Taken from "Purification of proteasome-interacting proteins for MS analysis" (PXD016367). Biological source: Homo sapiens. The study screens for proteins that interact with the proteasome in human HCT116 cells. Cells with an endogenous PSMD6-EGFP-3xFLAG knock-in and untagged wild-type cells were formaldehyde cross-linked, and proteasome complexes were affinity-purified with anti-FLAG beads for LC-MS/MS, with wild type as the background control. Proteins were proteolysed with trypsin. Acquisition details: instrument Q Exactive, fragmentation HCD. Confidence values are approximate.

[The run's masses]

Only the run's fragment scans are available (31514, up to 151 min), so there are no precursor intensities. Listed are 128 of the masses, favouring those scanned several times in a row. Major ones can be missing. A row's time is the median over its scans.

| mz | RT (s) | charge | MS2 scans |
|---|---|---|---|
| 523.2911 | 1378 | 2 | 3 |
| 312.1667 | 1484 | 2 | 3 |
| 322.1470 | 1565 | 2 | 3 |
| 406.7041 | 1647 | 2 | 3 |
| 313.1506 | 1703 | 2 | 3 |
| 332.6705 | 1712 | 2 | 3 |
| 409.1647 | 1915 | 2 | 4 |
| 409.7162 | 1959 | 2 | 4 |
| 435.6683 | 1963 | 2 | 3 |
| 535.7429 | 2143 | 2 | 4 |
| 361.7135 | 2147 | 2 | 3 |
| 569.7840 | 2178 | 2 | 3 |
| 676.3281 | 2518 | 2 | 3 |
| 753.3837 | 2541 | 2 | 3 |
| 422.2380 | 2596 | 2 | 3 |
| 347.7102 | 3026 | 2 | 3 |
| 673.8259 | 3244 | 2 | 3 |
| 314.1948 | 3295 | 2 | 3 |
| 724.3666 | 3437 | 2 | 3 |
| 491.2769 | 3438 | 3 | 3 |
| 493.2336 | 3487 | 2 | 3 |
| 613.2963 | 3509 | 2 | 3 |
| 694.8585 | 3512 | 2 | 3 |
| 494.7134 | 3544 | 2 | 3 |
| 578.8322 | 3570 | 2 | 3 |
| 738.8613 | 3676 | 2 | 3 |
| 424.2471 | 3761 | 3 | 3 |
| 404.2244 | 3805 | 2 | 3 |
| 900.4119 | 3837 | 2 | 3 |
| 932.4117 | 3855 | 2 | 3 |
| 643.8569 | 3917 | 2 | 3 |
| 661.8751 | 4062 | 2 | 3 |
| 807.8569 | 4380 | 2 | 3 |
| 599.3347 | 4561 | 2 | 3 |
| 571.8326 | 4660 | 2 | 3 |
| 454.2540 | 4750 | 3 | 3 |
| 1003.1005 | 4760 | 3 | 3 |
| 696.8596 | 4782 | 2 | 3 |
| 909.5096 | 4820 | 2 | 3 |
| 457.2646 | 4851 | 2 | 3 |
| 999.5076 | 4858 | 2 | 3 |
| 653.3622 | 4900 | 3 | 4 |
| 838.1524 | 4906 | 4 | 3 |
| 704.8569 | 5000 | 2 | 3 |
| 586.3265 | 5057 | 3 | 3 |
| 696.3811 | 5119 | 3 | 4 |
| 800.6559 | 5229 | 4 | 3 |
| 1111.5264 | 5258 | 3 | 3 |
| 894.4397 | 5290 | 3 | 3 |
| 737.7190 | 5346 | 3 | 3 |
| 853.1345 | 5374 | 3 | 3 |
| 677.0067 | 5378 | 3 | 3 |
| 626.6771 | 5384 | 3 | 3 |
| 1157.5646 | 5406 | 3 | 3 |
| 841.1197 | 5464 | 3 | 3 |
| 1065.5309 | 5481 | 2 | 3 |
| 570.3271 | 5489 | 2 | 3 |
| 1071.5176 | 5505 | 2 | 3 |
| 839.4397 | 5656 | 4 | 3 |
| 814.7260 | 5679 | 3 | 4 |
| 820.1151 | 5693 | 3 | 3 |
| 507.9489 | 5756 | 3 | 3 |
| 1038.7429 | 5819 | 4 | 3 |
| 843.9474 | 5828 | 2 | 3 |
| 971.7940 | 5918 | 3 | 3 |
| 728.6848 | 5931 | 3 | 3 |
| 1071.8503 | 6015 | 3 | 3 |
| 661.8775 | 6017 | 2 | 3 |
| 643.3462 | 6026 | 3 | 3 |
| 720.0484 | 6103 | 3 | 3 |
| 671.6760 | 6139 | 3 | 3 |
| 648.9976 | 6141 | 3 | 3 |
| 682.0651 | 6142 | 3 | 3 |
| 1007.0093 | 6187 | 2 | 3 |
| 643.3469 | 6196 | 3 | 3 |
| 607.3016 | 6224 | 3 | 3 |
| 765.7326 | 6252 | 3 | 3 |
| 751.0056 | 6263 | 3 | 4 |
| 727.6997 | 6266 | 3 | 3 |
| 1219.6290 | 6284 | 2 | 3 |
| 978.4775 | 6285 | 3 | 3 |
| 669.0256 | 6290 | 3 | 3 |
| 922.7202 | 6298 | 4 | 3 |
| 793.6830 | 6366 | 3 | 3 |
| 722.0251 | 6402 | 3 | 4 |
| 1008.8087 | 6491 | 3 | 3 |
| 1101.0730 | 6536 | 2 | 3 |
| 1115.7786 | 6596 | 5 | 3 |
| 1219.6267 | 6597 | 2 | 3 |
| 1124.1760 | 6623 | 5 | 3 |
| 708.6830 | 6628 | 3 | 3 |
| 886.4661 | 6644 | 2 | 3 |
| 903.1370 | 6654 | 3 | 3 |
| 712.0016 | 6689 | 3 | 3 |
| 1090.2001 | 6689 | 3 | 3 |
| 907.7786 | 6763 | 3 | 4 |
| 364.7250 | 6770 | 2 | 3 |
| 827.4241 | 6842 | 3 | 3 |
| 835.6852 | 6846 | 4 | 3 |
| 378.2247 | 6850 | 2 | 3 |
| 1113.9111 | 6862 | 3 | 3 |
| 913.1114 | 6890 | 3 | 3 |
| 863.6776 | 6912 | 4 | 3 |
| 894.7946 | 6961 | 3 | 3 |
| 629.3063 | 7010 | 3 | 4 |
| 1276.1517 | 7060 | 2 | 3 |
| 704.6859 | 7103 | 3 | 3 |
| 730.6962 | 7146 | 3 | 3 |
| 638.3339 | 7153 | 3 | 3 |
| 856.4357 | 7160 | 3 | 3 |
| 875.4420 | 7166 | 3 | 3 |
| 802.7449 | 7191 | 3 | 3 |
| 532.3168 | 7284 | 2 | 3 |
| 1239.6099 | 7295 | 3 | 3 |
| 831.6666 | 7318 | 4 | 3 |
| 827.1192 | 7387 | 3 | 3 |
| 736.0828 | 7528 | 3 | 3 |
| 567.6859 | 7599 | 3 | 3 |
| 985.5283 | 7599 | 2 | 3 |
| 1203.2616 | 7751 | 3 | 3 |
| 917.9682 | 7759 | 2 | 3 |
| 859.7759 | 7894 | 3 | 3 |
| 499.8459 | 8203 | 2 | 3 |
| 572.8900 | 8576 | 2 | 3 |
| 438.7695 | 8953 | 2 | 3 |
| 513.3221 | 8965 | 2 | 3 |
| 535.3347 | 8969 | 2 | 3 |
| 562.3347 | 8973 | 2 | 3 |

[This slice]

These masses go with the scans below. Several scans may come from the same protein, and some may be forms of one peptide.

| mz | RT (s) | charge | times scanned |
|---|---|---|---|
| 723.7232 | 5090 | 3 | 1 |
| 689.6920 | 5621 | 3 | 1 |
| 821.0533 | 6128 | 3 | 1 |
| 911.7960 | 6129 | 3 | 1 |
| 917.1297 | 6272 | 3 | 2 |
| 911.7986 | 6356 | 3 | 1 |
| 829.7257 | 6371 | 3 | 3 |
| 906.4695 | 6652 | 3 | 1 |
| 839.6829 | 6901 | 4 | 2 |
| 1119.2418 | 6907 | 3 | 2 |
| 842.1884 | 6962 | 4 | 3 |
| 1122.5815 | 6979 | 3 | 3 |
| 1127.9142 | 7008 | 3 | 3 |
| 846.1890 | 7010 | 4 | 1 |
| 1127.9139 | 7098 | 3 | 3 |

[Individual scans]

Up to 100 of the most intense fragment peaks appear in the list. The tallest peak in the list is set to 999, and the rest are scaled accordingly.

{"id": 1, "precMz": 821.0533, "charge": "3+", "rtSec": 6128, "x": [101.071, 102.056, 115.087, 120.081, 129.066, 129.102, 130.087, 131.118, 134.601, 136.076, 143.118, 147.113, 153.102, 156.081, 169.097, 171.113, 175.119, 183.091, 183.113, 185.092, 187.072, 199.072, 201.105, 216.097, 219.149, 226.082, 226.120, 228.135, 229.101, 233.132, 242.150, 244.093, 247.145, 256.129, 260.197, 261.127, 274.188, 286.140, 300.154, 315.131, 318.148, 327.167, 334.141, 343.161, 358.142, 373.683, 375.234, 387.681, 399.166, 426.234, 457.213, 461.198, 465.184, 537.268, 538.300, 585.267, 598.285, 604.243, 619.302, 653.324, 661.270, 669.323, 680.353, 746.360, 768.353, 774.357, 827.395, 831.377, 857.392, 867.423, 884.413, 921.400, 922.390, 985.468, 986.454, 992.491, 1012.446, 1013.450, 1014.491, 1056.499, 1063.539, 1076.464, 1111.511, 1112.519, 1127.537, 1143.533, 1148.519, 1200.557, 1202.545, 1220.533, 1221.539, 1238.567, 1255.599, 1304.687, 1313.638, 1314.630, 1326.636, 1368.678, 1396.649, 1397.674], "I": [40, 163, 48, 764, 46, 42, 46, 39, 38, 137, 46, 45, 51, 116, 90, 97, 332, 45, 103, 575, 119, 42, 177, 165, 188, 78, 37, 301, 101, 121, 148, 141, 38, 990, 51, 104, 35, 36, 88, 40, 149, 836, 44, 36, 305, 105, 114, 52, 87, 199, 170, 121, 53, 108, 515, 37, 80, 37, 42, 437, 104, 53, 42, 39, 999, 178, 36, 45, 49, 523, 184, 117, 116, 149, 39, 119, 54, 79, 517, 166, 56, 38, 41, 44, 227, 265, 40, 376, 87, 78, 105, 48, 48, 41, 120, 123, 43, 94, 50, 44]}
Suggested sequence: AGVPMEVM(+15.99)GLM(+15.99)LGEFVDDYTVR (0.90); or AGVPM(+15.99)EVMGLM(+15.99)LGEFVDDYTVR (0.10)
Positional isomers that this scan does not fully resolve.
Source protein: 26S proteasome non-ATPase regulatory subunit 14 (PSMD14, O00487)
Labelled peaks for the leading candidate:
101.071  a2
102.056  immonium E
120.081  immonium F
129.066  b2
136.076  immonium Y
143.118  internal GL-CO
171.113  internal GL
175.119  y1
187.072  internal GE
201.105  internal PM-CO
219.149  internal FV-CO
228.135  b3
229.101  internal PM
233.132  internal LM(+15.99)-CO
247.145  internal FV
261.127  internal LM(+15.99)
274.188  y2
300.154  internal LGE
318.148  internal M(+15.99)GL
327.167  y5++
334.141  internal GEF
358.142  internal PME
375.234  y3
457.213  internal VPME
465.184  internal M(+15.99)GLM(+15.99)
538.300  y4
585.267  b6
653.324  y5
661.270  internal PMEVM(+15.99)G
768.353  y6
831.377  b8
867.423  y7
1014.491  y8
1143.533  y9
1148.519  b11
1200.557  y10
1313.638  y11

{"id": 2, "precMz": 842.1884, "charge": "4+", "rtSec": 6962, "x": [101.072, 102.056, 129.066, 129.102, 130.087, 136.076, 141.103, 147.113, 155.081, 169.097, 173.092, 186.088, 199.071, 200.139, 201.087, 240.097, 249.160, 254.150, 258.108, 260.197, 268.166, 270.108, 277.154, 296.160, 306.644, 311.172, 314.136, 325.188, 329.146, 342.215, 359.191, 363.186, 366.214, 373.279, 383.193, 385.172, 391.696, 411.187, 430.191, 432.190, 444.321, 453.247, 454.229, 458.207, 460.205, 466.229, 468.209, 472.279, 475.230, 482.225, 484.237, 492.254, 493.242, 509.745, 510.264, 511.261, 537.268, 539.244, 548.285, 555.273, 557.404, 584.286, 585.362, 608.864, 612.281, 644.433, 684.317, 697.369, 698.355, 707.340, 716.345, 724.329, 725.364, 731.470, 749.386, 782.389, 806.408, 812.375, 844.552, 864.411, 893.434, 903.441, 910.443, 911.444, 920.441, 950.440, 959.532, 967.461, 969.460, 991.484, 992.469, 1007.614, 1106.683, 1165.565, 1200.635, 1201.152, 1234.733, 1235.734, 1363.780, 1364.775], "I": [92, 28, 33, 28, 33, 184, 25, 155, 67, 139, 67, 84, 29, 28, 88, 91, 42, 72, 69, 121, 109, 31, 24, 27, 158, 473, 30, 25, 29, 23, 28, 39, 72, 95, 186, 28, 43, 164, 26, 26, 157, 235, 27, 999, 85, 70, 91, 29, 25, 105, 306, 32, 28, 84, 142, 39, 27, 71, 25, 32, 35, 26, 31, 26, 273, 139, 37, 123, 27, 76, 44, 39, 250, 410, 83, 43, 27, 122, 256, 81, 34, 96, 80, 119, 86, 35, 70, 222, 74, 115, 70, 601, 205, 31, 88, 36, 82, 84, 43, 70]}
Suggested sequence: (+26.02)-LGGGM(+15.99)PGLGQGPPTDAPAVDTAEQVYISSLALLK (0.90)
Source protein: 26S proteasome non-ATPase regulatory subunit 14 (PSMD14, O00487)
Labelled peaks:
101.072  immonium Q
102.056  immonium E
129.102  y1-H2O
130.087  y1-NH3
136.076  immonium Y
141.103  internal AP-CO
147.113  y1
155.081  internal PG
169.097  internal AP
173.092  internal TA
186.088  internal GQ
201.087  internal AE
240.097  internal EQ-H2O
249.160  internal YI-CO
254.150  b3
258.108  internal EQ
260.197  y2
268.166  internal PGL
277.154  internal YI
296.160  internal PPT
311.172  b4
314.136  internal PTD
325.188  internal PGLG
329.146  internal AEQ
359.191  internal SSLA
373.279  y3
383.193  internal PAVD
385.172  internal PTDA
411.187  internal PPTD
430.191  internal TAEQ
444.321  y4
453.247  internal PGLGQ
458.207  b5
482.225  internal PPTDA
484.237  internal PAVDT
510.264  internal PGLGQG
548.285  b7-CH4SO
557.404  y5
584.286  a7
608.864  y11-H2O++
612.281  b7
644.433  y6
697.369  a8
725.364  b8
731.470  y7
782.389  b9
844.552  y8
910.443  b10
950.440  b11-NH3
959.532  y18++
967.461  b11
1007.614  y9
1106.683  y10
1234.733  y11
1235.734  y11 isotope
1363.780  y12
1364.775  y12 isotope

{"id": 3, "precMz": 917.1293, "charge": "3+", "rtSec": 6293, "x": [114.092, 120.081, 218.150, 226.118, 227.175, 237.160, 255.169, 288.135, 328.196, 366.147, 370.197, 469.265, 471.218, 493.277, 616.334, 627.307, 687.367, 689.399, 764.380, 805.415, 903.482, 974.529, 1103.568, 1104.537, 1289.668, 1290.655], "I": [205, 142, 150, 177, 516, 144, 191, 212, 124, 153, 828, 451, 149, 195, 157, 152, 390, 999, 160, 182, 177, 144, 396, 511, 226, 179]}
Suggested sequence: (+42.01)-VIDVFAM(+15.99)PQSGTGVSVEAVDPVFQAK (0.35)
Source protein: 26S proteasome non-ATPase regulatory subunit 14 (PSMD14, O00487), if the peptide is right
Labelled peaks:
114.092  a1
120.081  immonium F
218.150  y2
226.118  internal PQ
227.175  a2
237.160  b2-H2O
255.169  b2
328.196  y3-H2O
366.147  internal FAM(+15.99)
370.197  b3
469.265  b4
471.218  internal PQSGT
493.277  y4
616.334  b5
687.367  b6
689.399  y6
903.482  y8
974.529  y9
1103.568  y10
1289.668  y12

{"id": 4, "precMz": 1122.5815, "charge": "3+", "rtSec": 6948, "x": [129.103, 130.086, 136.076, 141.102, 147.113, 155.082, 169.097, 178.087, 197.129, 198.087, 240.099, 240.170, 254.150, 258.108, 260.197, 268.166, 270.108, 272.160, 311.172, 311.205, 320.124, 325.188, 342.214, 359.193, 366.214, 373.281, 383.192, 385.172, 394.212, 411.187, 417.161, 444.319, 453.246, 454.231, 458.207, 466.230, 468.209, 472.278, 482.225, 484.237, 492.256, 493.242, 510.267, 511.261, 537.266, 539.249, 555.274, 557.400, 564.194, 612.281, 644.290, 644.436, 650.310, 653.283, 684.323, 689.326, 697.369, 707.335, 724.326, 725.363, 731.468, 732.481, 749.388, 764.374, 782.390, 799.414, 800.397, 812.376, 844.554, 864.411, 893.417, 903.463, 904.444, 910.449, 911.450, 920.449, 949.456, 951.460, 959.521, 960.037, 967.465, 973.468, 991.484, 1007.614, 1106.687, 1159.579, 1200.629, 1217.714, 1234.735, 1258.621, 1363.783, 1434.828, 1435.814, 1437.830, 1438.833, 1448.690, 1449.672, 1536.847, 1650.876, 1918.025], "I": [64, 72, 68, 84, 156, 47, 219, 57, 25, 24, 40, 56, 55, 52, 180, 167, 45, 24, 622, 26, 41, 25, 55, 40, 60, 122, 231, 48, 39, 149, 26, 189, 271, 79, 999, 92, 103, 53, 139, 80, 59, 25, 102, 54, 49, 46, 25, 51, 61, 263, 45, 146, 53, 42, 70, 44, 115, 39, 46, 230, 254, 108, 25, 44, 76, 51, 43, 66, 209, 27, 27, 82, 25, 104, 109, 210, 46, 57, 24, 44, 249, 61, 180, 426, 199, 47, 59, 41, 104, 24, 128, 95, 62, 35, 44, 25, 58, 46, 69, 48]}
The same neutral mass as scan 2, at another charge and at about the same time. Recurring here: that scan's y6, y7, y8, y9, y10, y11, y12 and y18++.
Suggested sequence: (+26.02)-LGGGM(+15.99)PGLGQGPPTDAPAVDTAEQVYISSLALLK (0.90)
Source protein: 26S proteasome non-ATPase regulatory subunit 14 (PSMD14, O00487)
Labelled peaks:
129.103  y1-H2O
130.086  y1-NH3
136.076  immonium Y
141.102  internal AP-CO
147.113  y1
155.082  internal PG
169.097  internal AP
197.129  b2
240.099  internal EQ-H2O
254.150  b3
258.108  internal EQ
260.197  y2
268.166  internal PGL
272.160  internal SLA
311.172  b4
325.188  internal PGLG
359.193  internal SSLA
373.281  y3
383.192  internal PAVD
385.172  internal PTDA
394.212  b5-CH4SO
411.187  internal PPTD
417.161  internal DTAE
444.319  y4
453.246  internal PGLGQ
458.207  b5
482.225  internal PPTDA
484.237  internal PAVDT
510.267  internal PGLGQG
555.274  internal PAVDTA
557.400  y5
612.281  b7
644.436  y6
697.369  a8
725.363  b8
731.468  y7
764.374  b9-H2O
782.390  b9
844.554  y8
893.417  b10-NH3
903.463  b11-CH4SO
910.449  b10
911.450  b10 isotope
949.456  b11-H2O
959.521  y18++
967.465  b11
1007.614  y9
1106.687  y10
1217.714  y11-NH3
1234.735  y11
1363.783  y12
1434.828  y13
1448.690  b16
1650.876  y15

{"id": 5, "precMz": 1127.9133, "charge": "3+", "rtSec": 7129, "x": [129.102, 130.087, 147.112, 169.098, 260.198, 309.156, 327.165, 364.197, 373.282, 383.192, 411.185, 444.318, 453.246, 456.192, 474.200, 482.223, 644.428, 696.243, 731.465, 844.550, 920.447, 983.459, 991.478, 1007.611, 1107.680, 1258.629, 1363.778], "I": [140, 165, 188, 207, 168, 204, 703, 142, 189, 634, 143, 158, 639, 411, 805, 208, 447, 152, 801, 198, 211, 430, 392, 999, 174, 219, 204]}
Suggested sequence: (+42.01)-LGGGM(+15.99)PGLGQGPPTDAPAVDTAEQVYISSLALLK (0.40)
Source protein: 26S proteasome non-ATPase regulatory subunit 14 (PSMD14, O00487), if the peptide is right
Labelled peaks:
129.102  y1-H2O
130.087  y1-NH3
147.112  y1
169.098  internal AP
260.198  y2
309.156  b4-H2O
327.165  b4
373.282  y3
383.192  internal PAVD
411.185  internal PPTD
444.318  y4
453.246  internal PGLGQ
456.192  b5-H2O
474.200  b5
482.223  internal PPTDA
644.428  y6
731.465  y7
844.550  y8
983.459  b11
1007.611  y9
1363.778  y12

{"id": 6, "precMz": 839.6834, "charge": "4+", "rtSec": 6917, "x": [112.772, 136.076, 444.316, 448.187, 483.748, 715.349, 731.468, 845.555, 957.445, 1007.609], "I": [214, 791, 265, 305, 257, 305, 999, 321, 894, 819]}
Suggested sequence: LGGGM(+31.99)PGLGQGPPTDAPAVDTAEQVYISSLALLK (0.35)
Source protein: 26S proteasome non-ATPase regulatory subunit 14 (PSMD14, O00487), if the peptide is right
Labelled peaks:
136.076  immonium Y
444.316  y4
448.187  b5
715.349  b8
731.468  y7
957.445  b11
1007.609  y9

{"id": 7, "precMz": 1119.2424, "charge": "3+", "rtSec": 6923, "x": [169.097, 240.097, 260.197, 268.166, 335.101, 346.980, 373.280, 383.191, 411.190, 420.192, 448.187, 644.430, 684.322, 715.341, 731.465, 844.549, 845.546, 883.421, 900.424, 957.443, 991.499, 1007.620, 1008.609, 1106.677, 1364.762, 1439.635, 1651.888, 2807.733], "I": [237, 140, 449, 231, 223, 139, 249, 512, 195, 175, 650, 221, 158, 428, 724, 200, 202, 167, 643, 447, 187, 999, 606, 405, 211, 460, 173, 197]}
Suggested sequence: LGGGM(+31.99)PGLGQGPPTDAPAVDTAEQVYISSLALLK (0.35)
Source protein: 26S proteasome non-ATPase regulatory subunit 14 (PSMD14, O00487), if the peptide is right
Labelled peaks:
169.097  internal AP
260.197  y2
268.166  internal PGL
335.101  internal GGGM(+31.99)
373.280  y3
383.191  internal PAVD
411.190  internal PPTD
420.192  a5
448.187  b5
644.430  y6
715.341  b8
731.465  y7
844.549  y8
845.546  y8 isotope
900.424  b10
957.443  b11
1007.620  y9
1106.677  y10

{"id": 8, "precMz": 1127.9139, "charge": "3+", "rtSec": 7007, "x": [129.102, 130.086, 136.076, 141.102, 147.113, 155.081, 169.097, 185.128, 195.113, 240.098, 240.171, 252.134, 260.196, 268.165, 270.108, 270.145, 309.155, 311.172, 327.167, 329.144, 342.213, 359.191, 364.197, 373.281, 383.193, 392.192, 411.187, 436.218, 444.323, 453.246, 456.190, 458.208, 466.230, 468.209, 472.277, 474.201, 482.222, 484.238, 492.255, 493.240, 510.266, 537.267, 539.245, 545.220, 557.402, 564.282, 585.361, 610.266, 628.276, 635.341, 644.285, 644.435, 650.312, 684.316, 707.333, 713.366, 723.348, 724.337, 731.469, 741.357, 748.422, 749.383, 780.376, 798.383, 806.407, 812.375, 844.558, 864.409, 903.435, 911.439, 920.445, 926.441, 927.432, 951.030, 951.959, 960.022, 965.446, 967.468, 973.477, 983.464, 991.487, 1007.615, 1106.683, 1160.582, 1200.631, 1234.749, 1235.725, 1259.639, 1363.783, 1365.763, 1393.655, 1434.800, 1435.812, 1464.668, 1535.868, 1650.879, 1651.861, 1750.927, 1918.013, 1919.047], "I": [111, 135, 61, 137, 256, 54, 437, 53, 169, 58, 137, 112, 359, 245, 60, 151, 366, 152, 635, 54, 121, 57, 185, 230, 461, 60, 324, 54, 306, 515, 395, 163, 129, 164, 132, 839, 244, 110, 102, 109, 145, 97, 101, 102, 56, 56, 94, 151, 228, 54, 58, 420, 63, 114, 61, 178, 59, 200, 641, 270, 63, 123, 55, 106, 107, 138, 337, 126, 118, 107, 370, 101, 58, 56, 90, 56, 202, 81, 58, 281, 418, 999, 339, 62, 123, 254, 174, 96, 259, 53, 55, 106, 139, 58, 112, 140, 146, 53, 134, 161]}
Compared with scan 2, the neutral mass is about 16.00 Da heavier. Recurring here: scan 2's y5, y6, y7, y8, y9, y10, y11 and y12. Shifted by that mass: that scan's b3 to 270.145, b4 to 327.167, b5 to 474.201, b7 to 628.276, b8 to 741.357.
Suggested sequence: (+42.01)-LGGGM(+15.99)PGLGQGPPTDAPAVDTAEQVYISSLALLK (0.80); or (+42.01)-LGGGMP(+15.99)GLGQGPPTDAPAVDTAEQVYISSLALLK (0.05)
Positional isomers that this scan does not fully resolve.
Source protein: 26S proteasome non-ATPase regulatory subunit 14 (PSMD14, O00487)
Labelled peaks for the leading candidate:
129.102  y1-H2O
130.086  y1-NH3
136.076  immonium Y
141.102  internal AP-CO
147.113  y1
155.081  internal PG
169.097  internal AP
185.128  a2
195.113  b2-H2O
252.134  b3-H2O
260.196  y2
268.165  internal PGL
270.145  b3
309.155  b4-H2O
327.167  b4
329.144  internal AEQ
359.191  internal SSLA
373.281  y3
383.193  internal PAVD
411.187  internal PPTD
444.323  y4
453.246  internal PGLGQ
456.190  b5-H2O
474.201  b5
482.222  internal PPTDA
484.238  internal PAVDT
510.266  internal PGLGQG
557.402  y5
564.282  b7-CH4SO
610.266  b7-H2O
628.276  b7
644.435  y6
713.366  a8
723.348  b8-H2O
731.469  y7
741.357  b8
780.376  b9-H2O
798.383  b9
844.558  y8
926.441  b10
965.446  b11-H2O
983.464  b11
1007.615  y9
1106.683  y10
1234.749  y11
1363.783  y12
1393.655  b15
1464.668  b16
1535.868  y14

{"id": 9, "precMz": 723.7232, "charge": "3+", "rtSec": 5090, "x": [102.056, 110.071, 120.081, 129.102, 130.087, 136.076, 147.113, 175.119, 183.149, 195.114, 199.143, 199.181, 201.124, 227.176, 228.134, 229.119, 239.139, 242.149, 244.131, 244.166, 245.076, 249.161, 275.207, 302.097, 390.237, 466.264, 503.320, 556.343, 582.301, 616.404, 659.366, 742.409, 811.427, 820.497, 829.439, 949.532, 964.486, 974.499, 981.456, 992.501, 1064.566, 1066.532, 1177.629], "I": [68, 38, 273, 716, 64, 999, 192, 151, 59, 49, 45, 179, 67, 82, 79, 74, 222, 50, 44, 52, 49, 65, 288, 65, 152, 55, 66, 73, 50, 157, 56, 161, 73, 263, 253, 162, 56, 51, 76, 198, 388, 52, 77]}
Suggested sequence: KLGGSLADSYLDEGFLLDKK (0.99)
Source protein: T-complex protein 1 subunit beta (CCT2, P78371)
Labelled peaks:
102.056  immonium E
120.081  immonium F
129.102  y1-H2O
130.087  y1-NH3
136.076  immonium Y
147.113  y1
199.181  internal LL-CO
201.124  internal SL
227.176  internal LL
228.134  internal LGG
229.119  internal LD
244.131  internal DK
245.076  internal DE
275.207  y2
302.097  internal DEG
390.237  y3
466.264  y8-H2O++
503.320  y4
556.343  b6
616.404  y5
742.409  b8
811.427  b9-H2O
820.497  y7
829.439  b9
949.532  y8
964.486  y18++
974.499  b10-H2O
992.501  b10
1064.566  y9
1177.629  y10

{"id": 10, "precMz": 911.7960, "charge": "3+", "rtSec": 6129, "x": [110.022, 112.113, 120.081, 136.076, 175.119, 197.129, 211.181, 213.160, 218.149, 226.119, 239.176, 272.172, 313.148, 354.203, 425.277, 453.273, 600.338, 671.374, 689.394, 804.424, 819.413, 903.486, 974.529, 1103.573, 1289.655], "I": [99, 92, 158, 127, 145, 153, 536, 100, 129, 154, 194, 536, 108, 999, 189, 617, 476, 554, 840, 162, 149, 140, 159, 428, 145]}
Suggested sequence: (+26.02)-VIDVFAM(+15.99)PQSGTGVSVEAVDPVFQAK (0.35)
Source protein: 26S proteasome non-ATPase regulatory subunit 14 (PSMD14, O00487), if the peptide is right
Labelled peaks:
120.081  immonium F
197.129  internal PV
211.181  a2
218.149  y2
226.119  internal PQ
239.176  b2
313.148  internal PQS
354.203  b3
425.277  a4
453.273  b4
600.338  b5
671.374  b6
689.394  y6
804.424  y7
903.486  y8
974.529  y9
1103.573  y10
1289.655  y12

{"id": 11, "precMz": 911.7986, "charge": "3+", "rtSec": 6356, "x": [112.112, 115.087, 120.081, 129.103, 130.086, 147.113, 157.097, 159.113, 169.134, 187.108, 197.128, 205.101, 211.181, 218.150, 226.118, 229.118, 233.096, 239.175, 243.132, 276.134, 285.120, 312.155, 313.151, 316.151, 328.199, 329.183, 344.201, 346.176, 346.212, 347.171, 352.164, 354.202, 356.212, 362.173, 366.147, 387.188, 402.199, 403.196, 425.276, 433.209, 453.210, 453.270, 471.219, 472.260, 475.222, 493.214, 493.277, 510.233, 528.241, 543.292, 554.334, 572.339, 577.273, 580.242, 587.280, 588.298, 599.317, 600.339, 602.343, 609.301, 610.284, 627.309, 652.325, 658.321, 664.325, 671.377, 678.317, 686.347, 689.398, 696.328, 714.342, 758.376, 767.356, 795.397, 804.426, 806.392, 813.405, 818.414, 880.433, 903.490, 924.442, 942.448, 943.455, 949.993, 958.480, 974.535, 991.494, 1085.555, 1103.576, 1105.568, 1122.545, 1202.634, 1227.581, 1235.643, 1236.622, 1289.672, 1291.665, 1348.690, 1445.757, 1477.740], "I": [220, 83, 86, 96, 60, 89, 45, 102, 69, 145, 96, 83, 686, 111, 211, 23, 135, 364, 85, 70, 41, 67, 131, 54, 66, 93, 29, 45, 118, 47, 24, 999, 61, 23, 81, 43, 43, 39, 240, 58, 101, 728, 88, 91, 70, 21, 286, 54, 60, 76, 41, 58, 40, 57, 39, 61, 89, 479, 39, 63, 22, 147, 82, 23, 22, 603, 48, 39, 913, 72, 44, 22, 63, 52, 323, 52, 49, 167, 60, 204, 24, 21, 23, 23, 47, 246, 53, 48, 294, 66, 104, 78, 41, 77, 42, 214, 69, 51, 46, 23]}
Suggested sequence: (+26.02)-VIDVFAM(+15.99)PQSGTGVSVEAVDPVFQAK (0.90)
Source protein: 26S proteasome non-ATPase regulatory subunit 14 (PSMD14, O00487)
Labelled peaks:
120.081  immonium F
129.103  y1-H2O
130.086  y1-NH3
147.113  y1
157.097  internal GV
159.113  internal VS-CO
169.134  internal PV-CO
187.108  internal VS
197.128  internal PV
211.181  a2
218.150  y2
226.118  internal PQ
229.118  internal ID
239.175  b2
276.134  internal FQ
312.155  internal VDP
313.151  internal PQS
316.151  internal SVE
328.199  y3-H2O
329.183  y3-NH3
346.212  y3
347.171  internal FQA
354.202  b3
362.173  internal DVF
366.147  internal FAM(+15.99)
387.188  internal SVEA
425.276  a4
433.209  internal DVFA
453.270  b4
471.219  internal PQSGT
493.277  y4
528.241  internal PQSGTG
543.292  internal PVFQA
600.339  b5
671.377  b6
689.398  y6
804.426  y7
818.414  b7
903.490  y8
974.535  y9
1085.555  y10-H2O
1103.576  y10
1202.634  y11
1289.672  y12
1445.757  y14

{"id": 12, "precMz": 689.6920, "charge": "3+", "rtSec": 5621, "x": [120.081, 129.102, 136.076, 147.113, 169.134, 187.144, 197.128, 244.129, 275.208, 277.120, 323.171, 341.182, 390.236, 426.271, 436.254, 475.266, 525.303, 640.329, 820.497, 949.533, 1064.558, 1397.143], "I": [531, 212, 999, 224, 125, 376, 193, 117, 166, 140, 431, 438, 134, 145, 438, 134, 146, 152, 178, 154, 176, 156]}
Compared with scan 9, the neutral mass is about 102.09 Da lighter. The peaks in common include scan 9's y1, y2, y3, y7, y8 and y9. Moved by the same mass: scan 9's b8 to 640.329 (b7 here).
Suggested sequence: (+26.02)-LGGSLADSYLDEGFLLDKK (0.90)
Source protein: T-complex protein 1 subunit beta (CCT2, P78371)
Labelled peaks:
120.081  immonium F
129.102  y1-H2O
136.076  immonium Y
147.113  y1
169.134  a2
197.128  b2
244.129  internal DK
275.208  y2
323.171  b4-H2O
341.182  b4
390.236  y3
436.254  b5-H2O
475.266  y8++
525.303  b6
640.329  b7
820.497  y7
949.533  y8
1064.558  y9

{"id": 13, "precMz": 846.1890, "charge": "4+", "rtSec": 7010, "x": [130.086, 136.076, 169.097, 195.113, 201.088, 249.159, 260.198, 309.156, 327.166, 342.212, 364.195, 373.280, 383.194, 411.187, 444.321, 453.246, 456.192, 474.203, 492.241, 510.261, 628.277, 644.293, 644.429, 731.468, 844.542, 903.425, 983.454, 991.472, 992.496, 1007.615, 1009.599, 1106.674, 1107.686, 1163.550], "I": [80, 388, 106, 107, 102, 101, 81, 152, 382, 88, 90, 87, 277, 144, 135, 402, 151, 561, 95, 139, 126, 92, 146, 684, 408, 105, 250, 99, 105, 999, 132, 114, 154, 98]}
Suggested sequence: (+42.01)-LGGGM(+15.99)PGLGQGPPTDAPAVDTAEQVYISSLALLK (0.40)
Source protein: 26S proteasome non-ATPase regulatory subunit 14 (PSMD14, O00487), if the peptide is right
Labelled peaks:
130.086  y1-NH3
136.076  immonium Y
169.097  internal AP
195.113  b2-H2O
201.088  internal AE
260.198  y2
309.156  b4-H2O
327.166  b4
373.280  y3
383.194  internal PAVD
411.187  internal PPTD
444.321  y4
453.246  internal PGLGQ
456.192  b5-H2O
474.203  b5
628.277  b7
644.429  y6
731.468  y7
844.542  y8
983.454  b11
1007.615  y9
1106.674  y10
1107.686  y10 isotope

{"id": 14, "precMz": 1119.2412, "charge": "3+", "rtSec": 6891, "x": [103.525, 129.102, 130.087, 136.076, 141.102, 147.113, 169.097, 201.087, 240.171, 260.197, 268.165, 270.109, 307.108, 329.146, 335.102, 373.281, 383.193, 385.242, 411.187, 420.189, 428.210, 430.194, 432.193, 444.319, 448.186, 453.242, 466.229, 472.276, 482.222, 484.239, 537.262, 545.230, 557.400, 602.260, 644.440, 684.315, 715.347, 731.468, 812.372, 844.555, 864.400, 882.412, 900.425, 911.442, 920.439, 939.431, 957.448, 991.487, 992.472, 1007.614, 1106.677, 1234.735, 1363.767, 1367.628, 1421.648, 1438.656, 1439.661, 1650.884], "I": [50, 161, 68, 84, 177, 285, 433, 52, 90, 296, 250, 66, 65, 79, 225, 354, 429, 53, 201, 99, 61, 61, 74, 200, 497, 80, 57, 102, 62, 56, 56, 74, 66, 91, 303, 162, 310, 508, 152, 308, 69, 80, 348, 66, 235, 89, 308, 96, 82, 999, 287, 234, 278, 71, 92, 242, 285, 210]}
Relative to scan 4, the neutral mass is about 10.02 Da lighter. Recurring here: that scan's y6, y7, y8, y9, y10, y11, y12 and y15. Shifted by that mass: scan 4's b5 to 448.186, b7 to 602.260, b8 to 715.347, b10 to 900.425, b11 to 957.448.
Suggested sequence: LGGGM(+31.99)PGLGQGPPTDAPAVDTAEQVYISSLALLK (0.85)
Source protein: 26S proteasome non-ATPase regulatory subunit 14 (PSMD14, O00487)
Labelled peaks:
129.102  y1-H2O
130.087  y1-NH3
136.076  immonium Y
141.102  internal AP-CO
147.113  y1
169.097  internal AP
201.087  internal AE
260.197  y2
268.165  internal PGL
329.146  internal AEQ
335.102  internal GGGM(+31.99)
373.281  y3
383.193  internal PAVD
385.242  internal SLAL
411.187  internal PPTD
420.189  a5
430.194  internal TAEQ
444.319  y4
448.186  b5
453.242  internal PGLGQ
482.222  internal PPTDA
484.239  internal PAVDT
557.400  y5
602.260  b7
644.440  y6
715.347  b8
731.468  y7
844.555  y8
882.412  b10-H2O
900.425  b10
939.431  b11-H2O
957.448  b11
1007.614  y9
1106.677  y10
1234.735  y11
1363.767  y12
1367.628  b15
1421.648  b16-NH3
1438.656  b16
1439.661  b16 isotope
1650.884  y15

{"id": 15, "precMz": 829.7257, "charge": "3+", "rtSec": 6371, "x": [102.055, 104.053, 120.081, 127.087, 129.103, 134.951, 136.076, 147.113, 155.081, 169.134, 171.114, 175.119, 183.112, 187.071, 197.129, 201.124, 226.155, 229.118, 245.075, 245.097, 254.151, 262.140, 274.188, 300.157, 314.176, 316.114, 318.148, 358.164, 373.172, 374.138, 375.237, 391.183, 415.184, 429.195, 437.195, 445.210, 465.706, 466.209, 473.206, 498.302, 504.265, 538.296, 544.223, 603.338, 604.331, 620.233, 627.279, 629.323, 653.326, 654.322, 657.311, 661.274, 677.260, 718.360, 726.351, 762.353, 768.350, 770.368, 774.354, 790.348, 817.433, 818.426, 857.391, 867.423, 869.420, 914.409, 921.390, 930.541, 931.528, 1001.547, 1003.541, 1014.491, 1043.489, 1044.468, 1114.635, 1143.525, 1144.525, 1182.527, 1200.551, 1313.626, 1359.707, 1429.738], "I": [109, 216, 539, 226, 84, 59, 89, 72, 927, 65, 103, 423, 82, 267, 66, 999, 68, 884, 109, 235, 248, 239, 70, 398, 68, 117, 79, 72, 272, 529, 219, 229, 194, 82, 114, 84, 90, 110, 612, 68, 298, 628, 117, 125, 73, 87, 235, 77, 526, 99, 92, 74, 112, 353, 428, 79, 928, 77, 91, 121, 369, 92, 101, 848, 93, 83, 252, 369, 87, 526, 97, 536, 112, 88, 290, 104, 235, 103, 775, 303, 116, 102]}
Suggested sequence: (+42.01)-AGVPMEVMGLM(+15.99)LGEFVDDYTVR (0.40); or (+42.01)-AGVPMEVM(+15.99)GLMLGEFVDDYTVR (0.40)
Positional isomers that this scan does not fully resolve.
Source protein: 26S proteasome non-ATPase regulatory subunit 14 (PSMD14, O00487), if the peptide is right
Labelled peaks for the leading candidate:
102.055  immonium E
104.053  immonium M
120.081  immonium F
136.076  immonium Y
175.119  y1
254.151  internal GVP
274.188  y2
300.157  internal LGE
318.148  internal GLM(+15.99)
375.237  y3
538.296  y4
627.279  b6
653.326  y5
657.311  y11++
726.351  b7
768.350  y6
857.391  b8
867.423  y7
914.409  b9
1014.491  y8
1143.525  y9
1182.527  y10-H2O
1200.551  y10
1313.626  y11

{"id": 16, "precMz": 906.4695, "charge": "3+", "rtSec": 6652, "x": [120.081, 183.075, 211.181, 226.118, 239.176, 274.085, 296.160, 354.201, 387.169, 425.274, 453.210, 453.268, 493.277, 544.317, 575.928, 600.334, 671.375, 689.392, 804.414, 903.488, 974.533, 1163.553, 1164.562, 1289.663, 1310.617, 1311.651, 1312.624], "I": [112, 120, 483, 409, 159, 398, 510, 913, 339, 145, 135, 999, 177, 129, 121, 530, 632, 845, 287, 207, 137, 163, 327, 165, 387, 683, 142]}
Suggested sequence: (+26.02)-VIDVFAMPQSGTGVSVEAVDPVFQAK (0.40)
Source protein: 26S proteasome non-ATPase regulatory subunit 14 (PSMD14, O00487), if the peptide is right
Labelled peaks:
120.081  immonium F
211.181  a2
226.118  internal PQ
239.176  b2
354.201  b3
425.274  a4
453.268  b4
493.277  y4
600.334  b5
671.375  b6
689.392  y6
804.414  y7
903.488  y8
974.533  y9
1289.663  y12
1311.651  b13-H2O
1312.624  b13-NH3

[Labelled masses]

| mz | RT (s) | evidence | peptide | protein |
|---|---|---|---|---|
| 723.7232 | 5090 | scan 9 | KLGGSLADSYLDEGFLLDKK | CCT2 |
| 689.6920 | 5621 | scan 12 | (+26.02)-LGGSLADSYLDEGFLLDKK | CCT2 |
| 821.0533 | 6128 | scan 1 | AGVPMEVM(+15.99)GLM(+15.99)LGEFVDDYTVR (site uncertain) | PSMD14 |
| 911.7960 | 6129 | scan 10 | (+26.02)-VIDVFAM(+15.99)PQSGTGVSVEAVDPVFQAK (only a guess) | PSMD14, if the peptide is right |
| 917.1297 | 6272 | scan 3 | (+42.01)-VIDVFAM(+15.99)PQSGTGVSVEAVDPVFQAK (only a guess) | PSMD14, if the peptide is right |
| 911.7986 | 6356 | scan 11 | (+26.02)-VIDVFAM(+15.99)PQSGTGVSVEAVDPVFQAK | PSMD14 |
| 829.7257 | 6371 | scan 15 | (+42.01)-AGVPMEVMGLM(+15.99)LGEFVDDYTVR (only a guess) | PSMD14, if the peptide is right |
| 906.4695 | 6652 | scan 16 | (+26.02)-VIDVFAMPQSGTGVSVEAVDPVFQAK (only a guess) | PSMD14, if the peptide is right |
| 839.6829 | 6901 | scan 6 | LGGGM(+31.99)PGLGQGPPTDAPAVDTAEQVYISSLALLK (only a guess) | PSMD14, if the peptide is right |
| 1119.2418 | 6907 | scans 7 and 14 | LGGGM(+31.99)PGLGQGPPTDAPAVDTAEQVYISSLALLK | PSMD14 |
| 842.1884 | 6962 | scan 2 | (+26.02)-LGGGM(+15.99)PGLGQGPPTDAPAVDTAEQVYISSLALLK | PSMD14 |
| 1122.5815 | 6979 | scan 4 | (+26.02)-LGGGM(+15.99)PGLGQGPPTDAPAVDTAEQVYISSLALLK | PSMD14 |
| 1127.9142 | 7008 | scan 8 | (+42.01)-LGGGM(+15.99)PGLGQGPPTDAPAVDTAEQVYISSLALLK (site uncertain) | PSMD14 |
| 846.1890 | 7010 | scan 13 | (+42.01)-LGGGM(+15.99)PGLGQGPPTDAPAVDTAEQVYISSLALLK (only a guess) | PSMD14, if the peptide is right |
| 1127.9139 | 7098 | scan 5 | (+42.01)-LGGGM(+15.99)PGLGQGPPTDAPAVDTAEQVYISSLALLK (only a guess) | PSMD14, if the peptide is right |

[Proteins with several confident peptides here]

- Scans 1, 2, 4, 8, 11 and 14: 3 peptides of 26S proteasome non-ATPase regulatory subunit 14 (PSMD14, O00487). These scans cover residues 7-40 and 47-94 of its 310 residues. Scans 3, 5, 6, 7, 10, 13, 15 and 16 may belong here too.
- Scans 9 and 12: 2 peptides of T-complex protein 1 subunit beta (CCT2, P78371). These scans cover residues 204-223 of its 535 residues.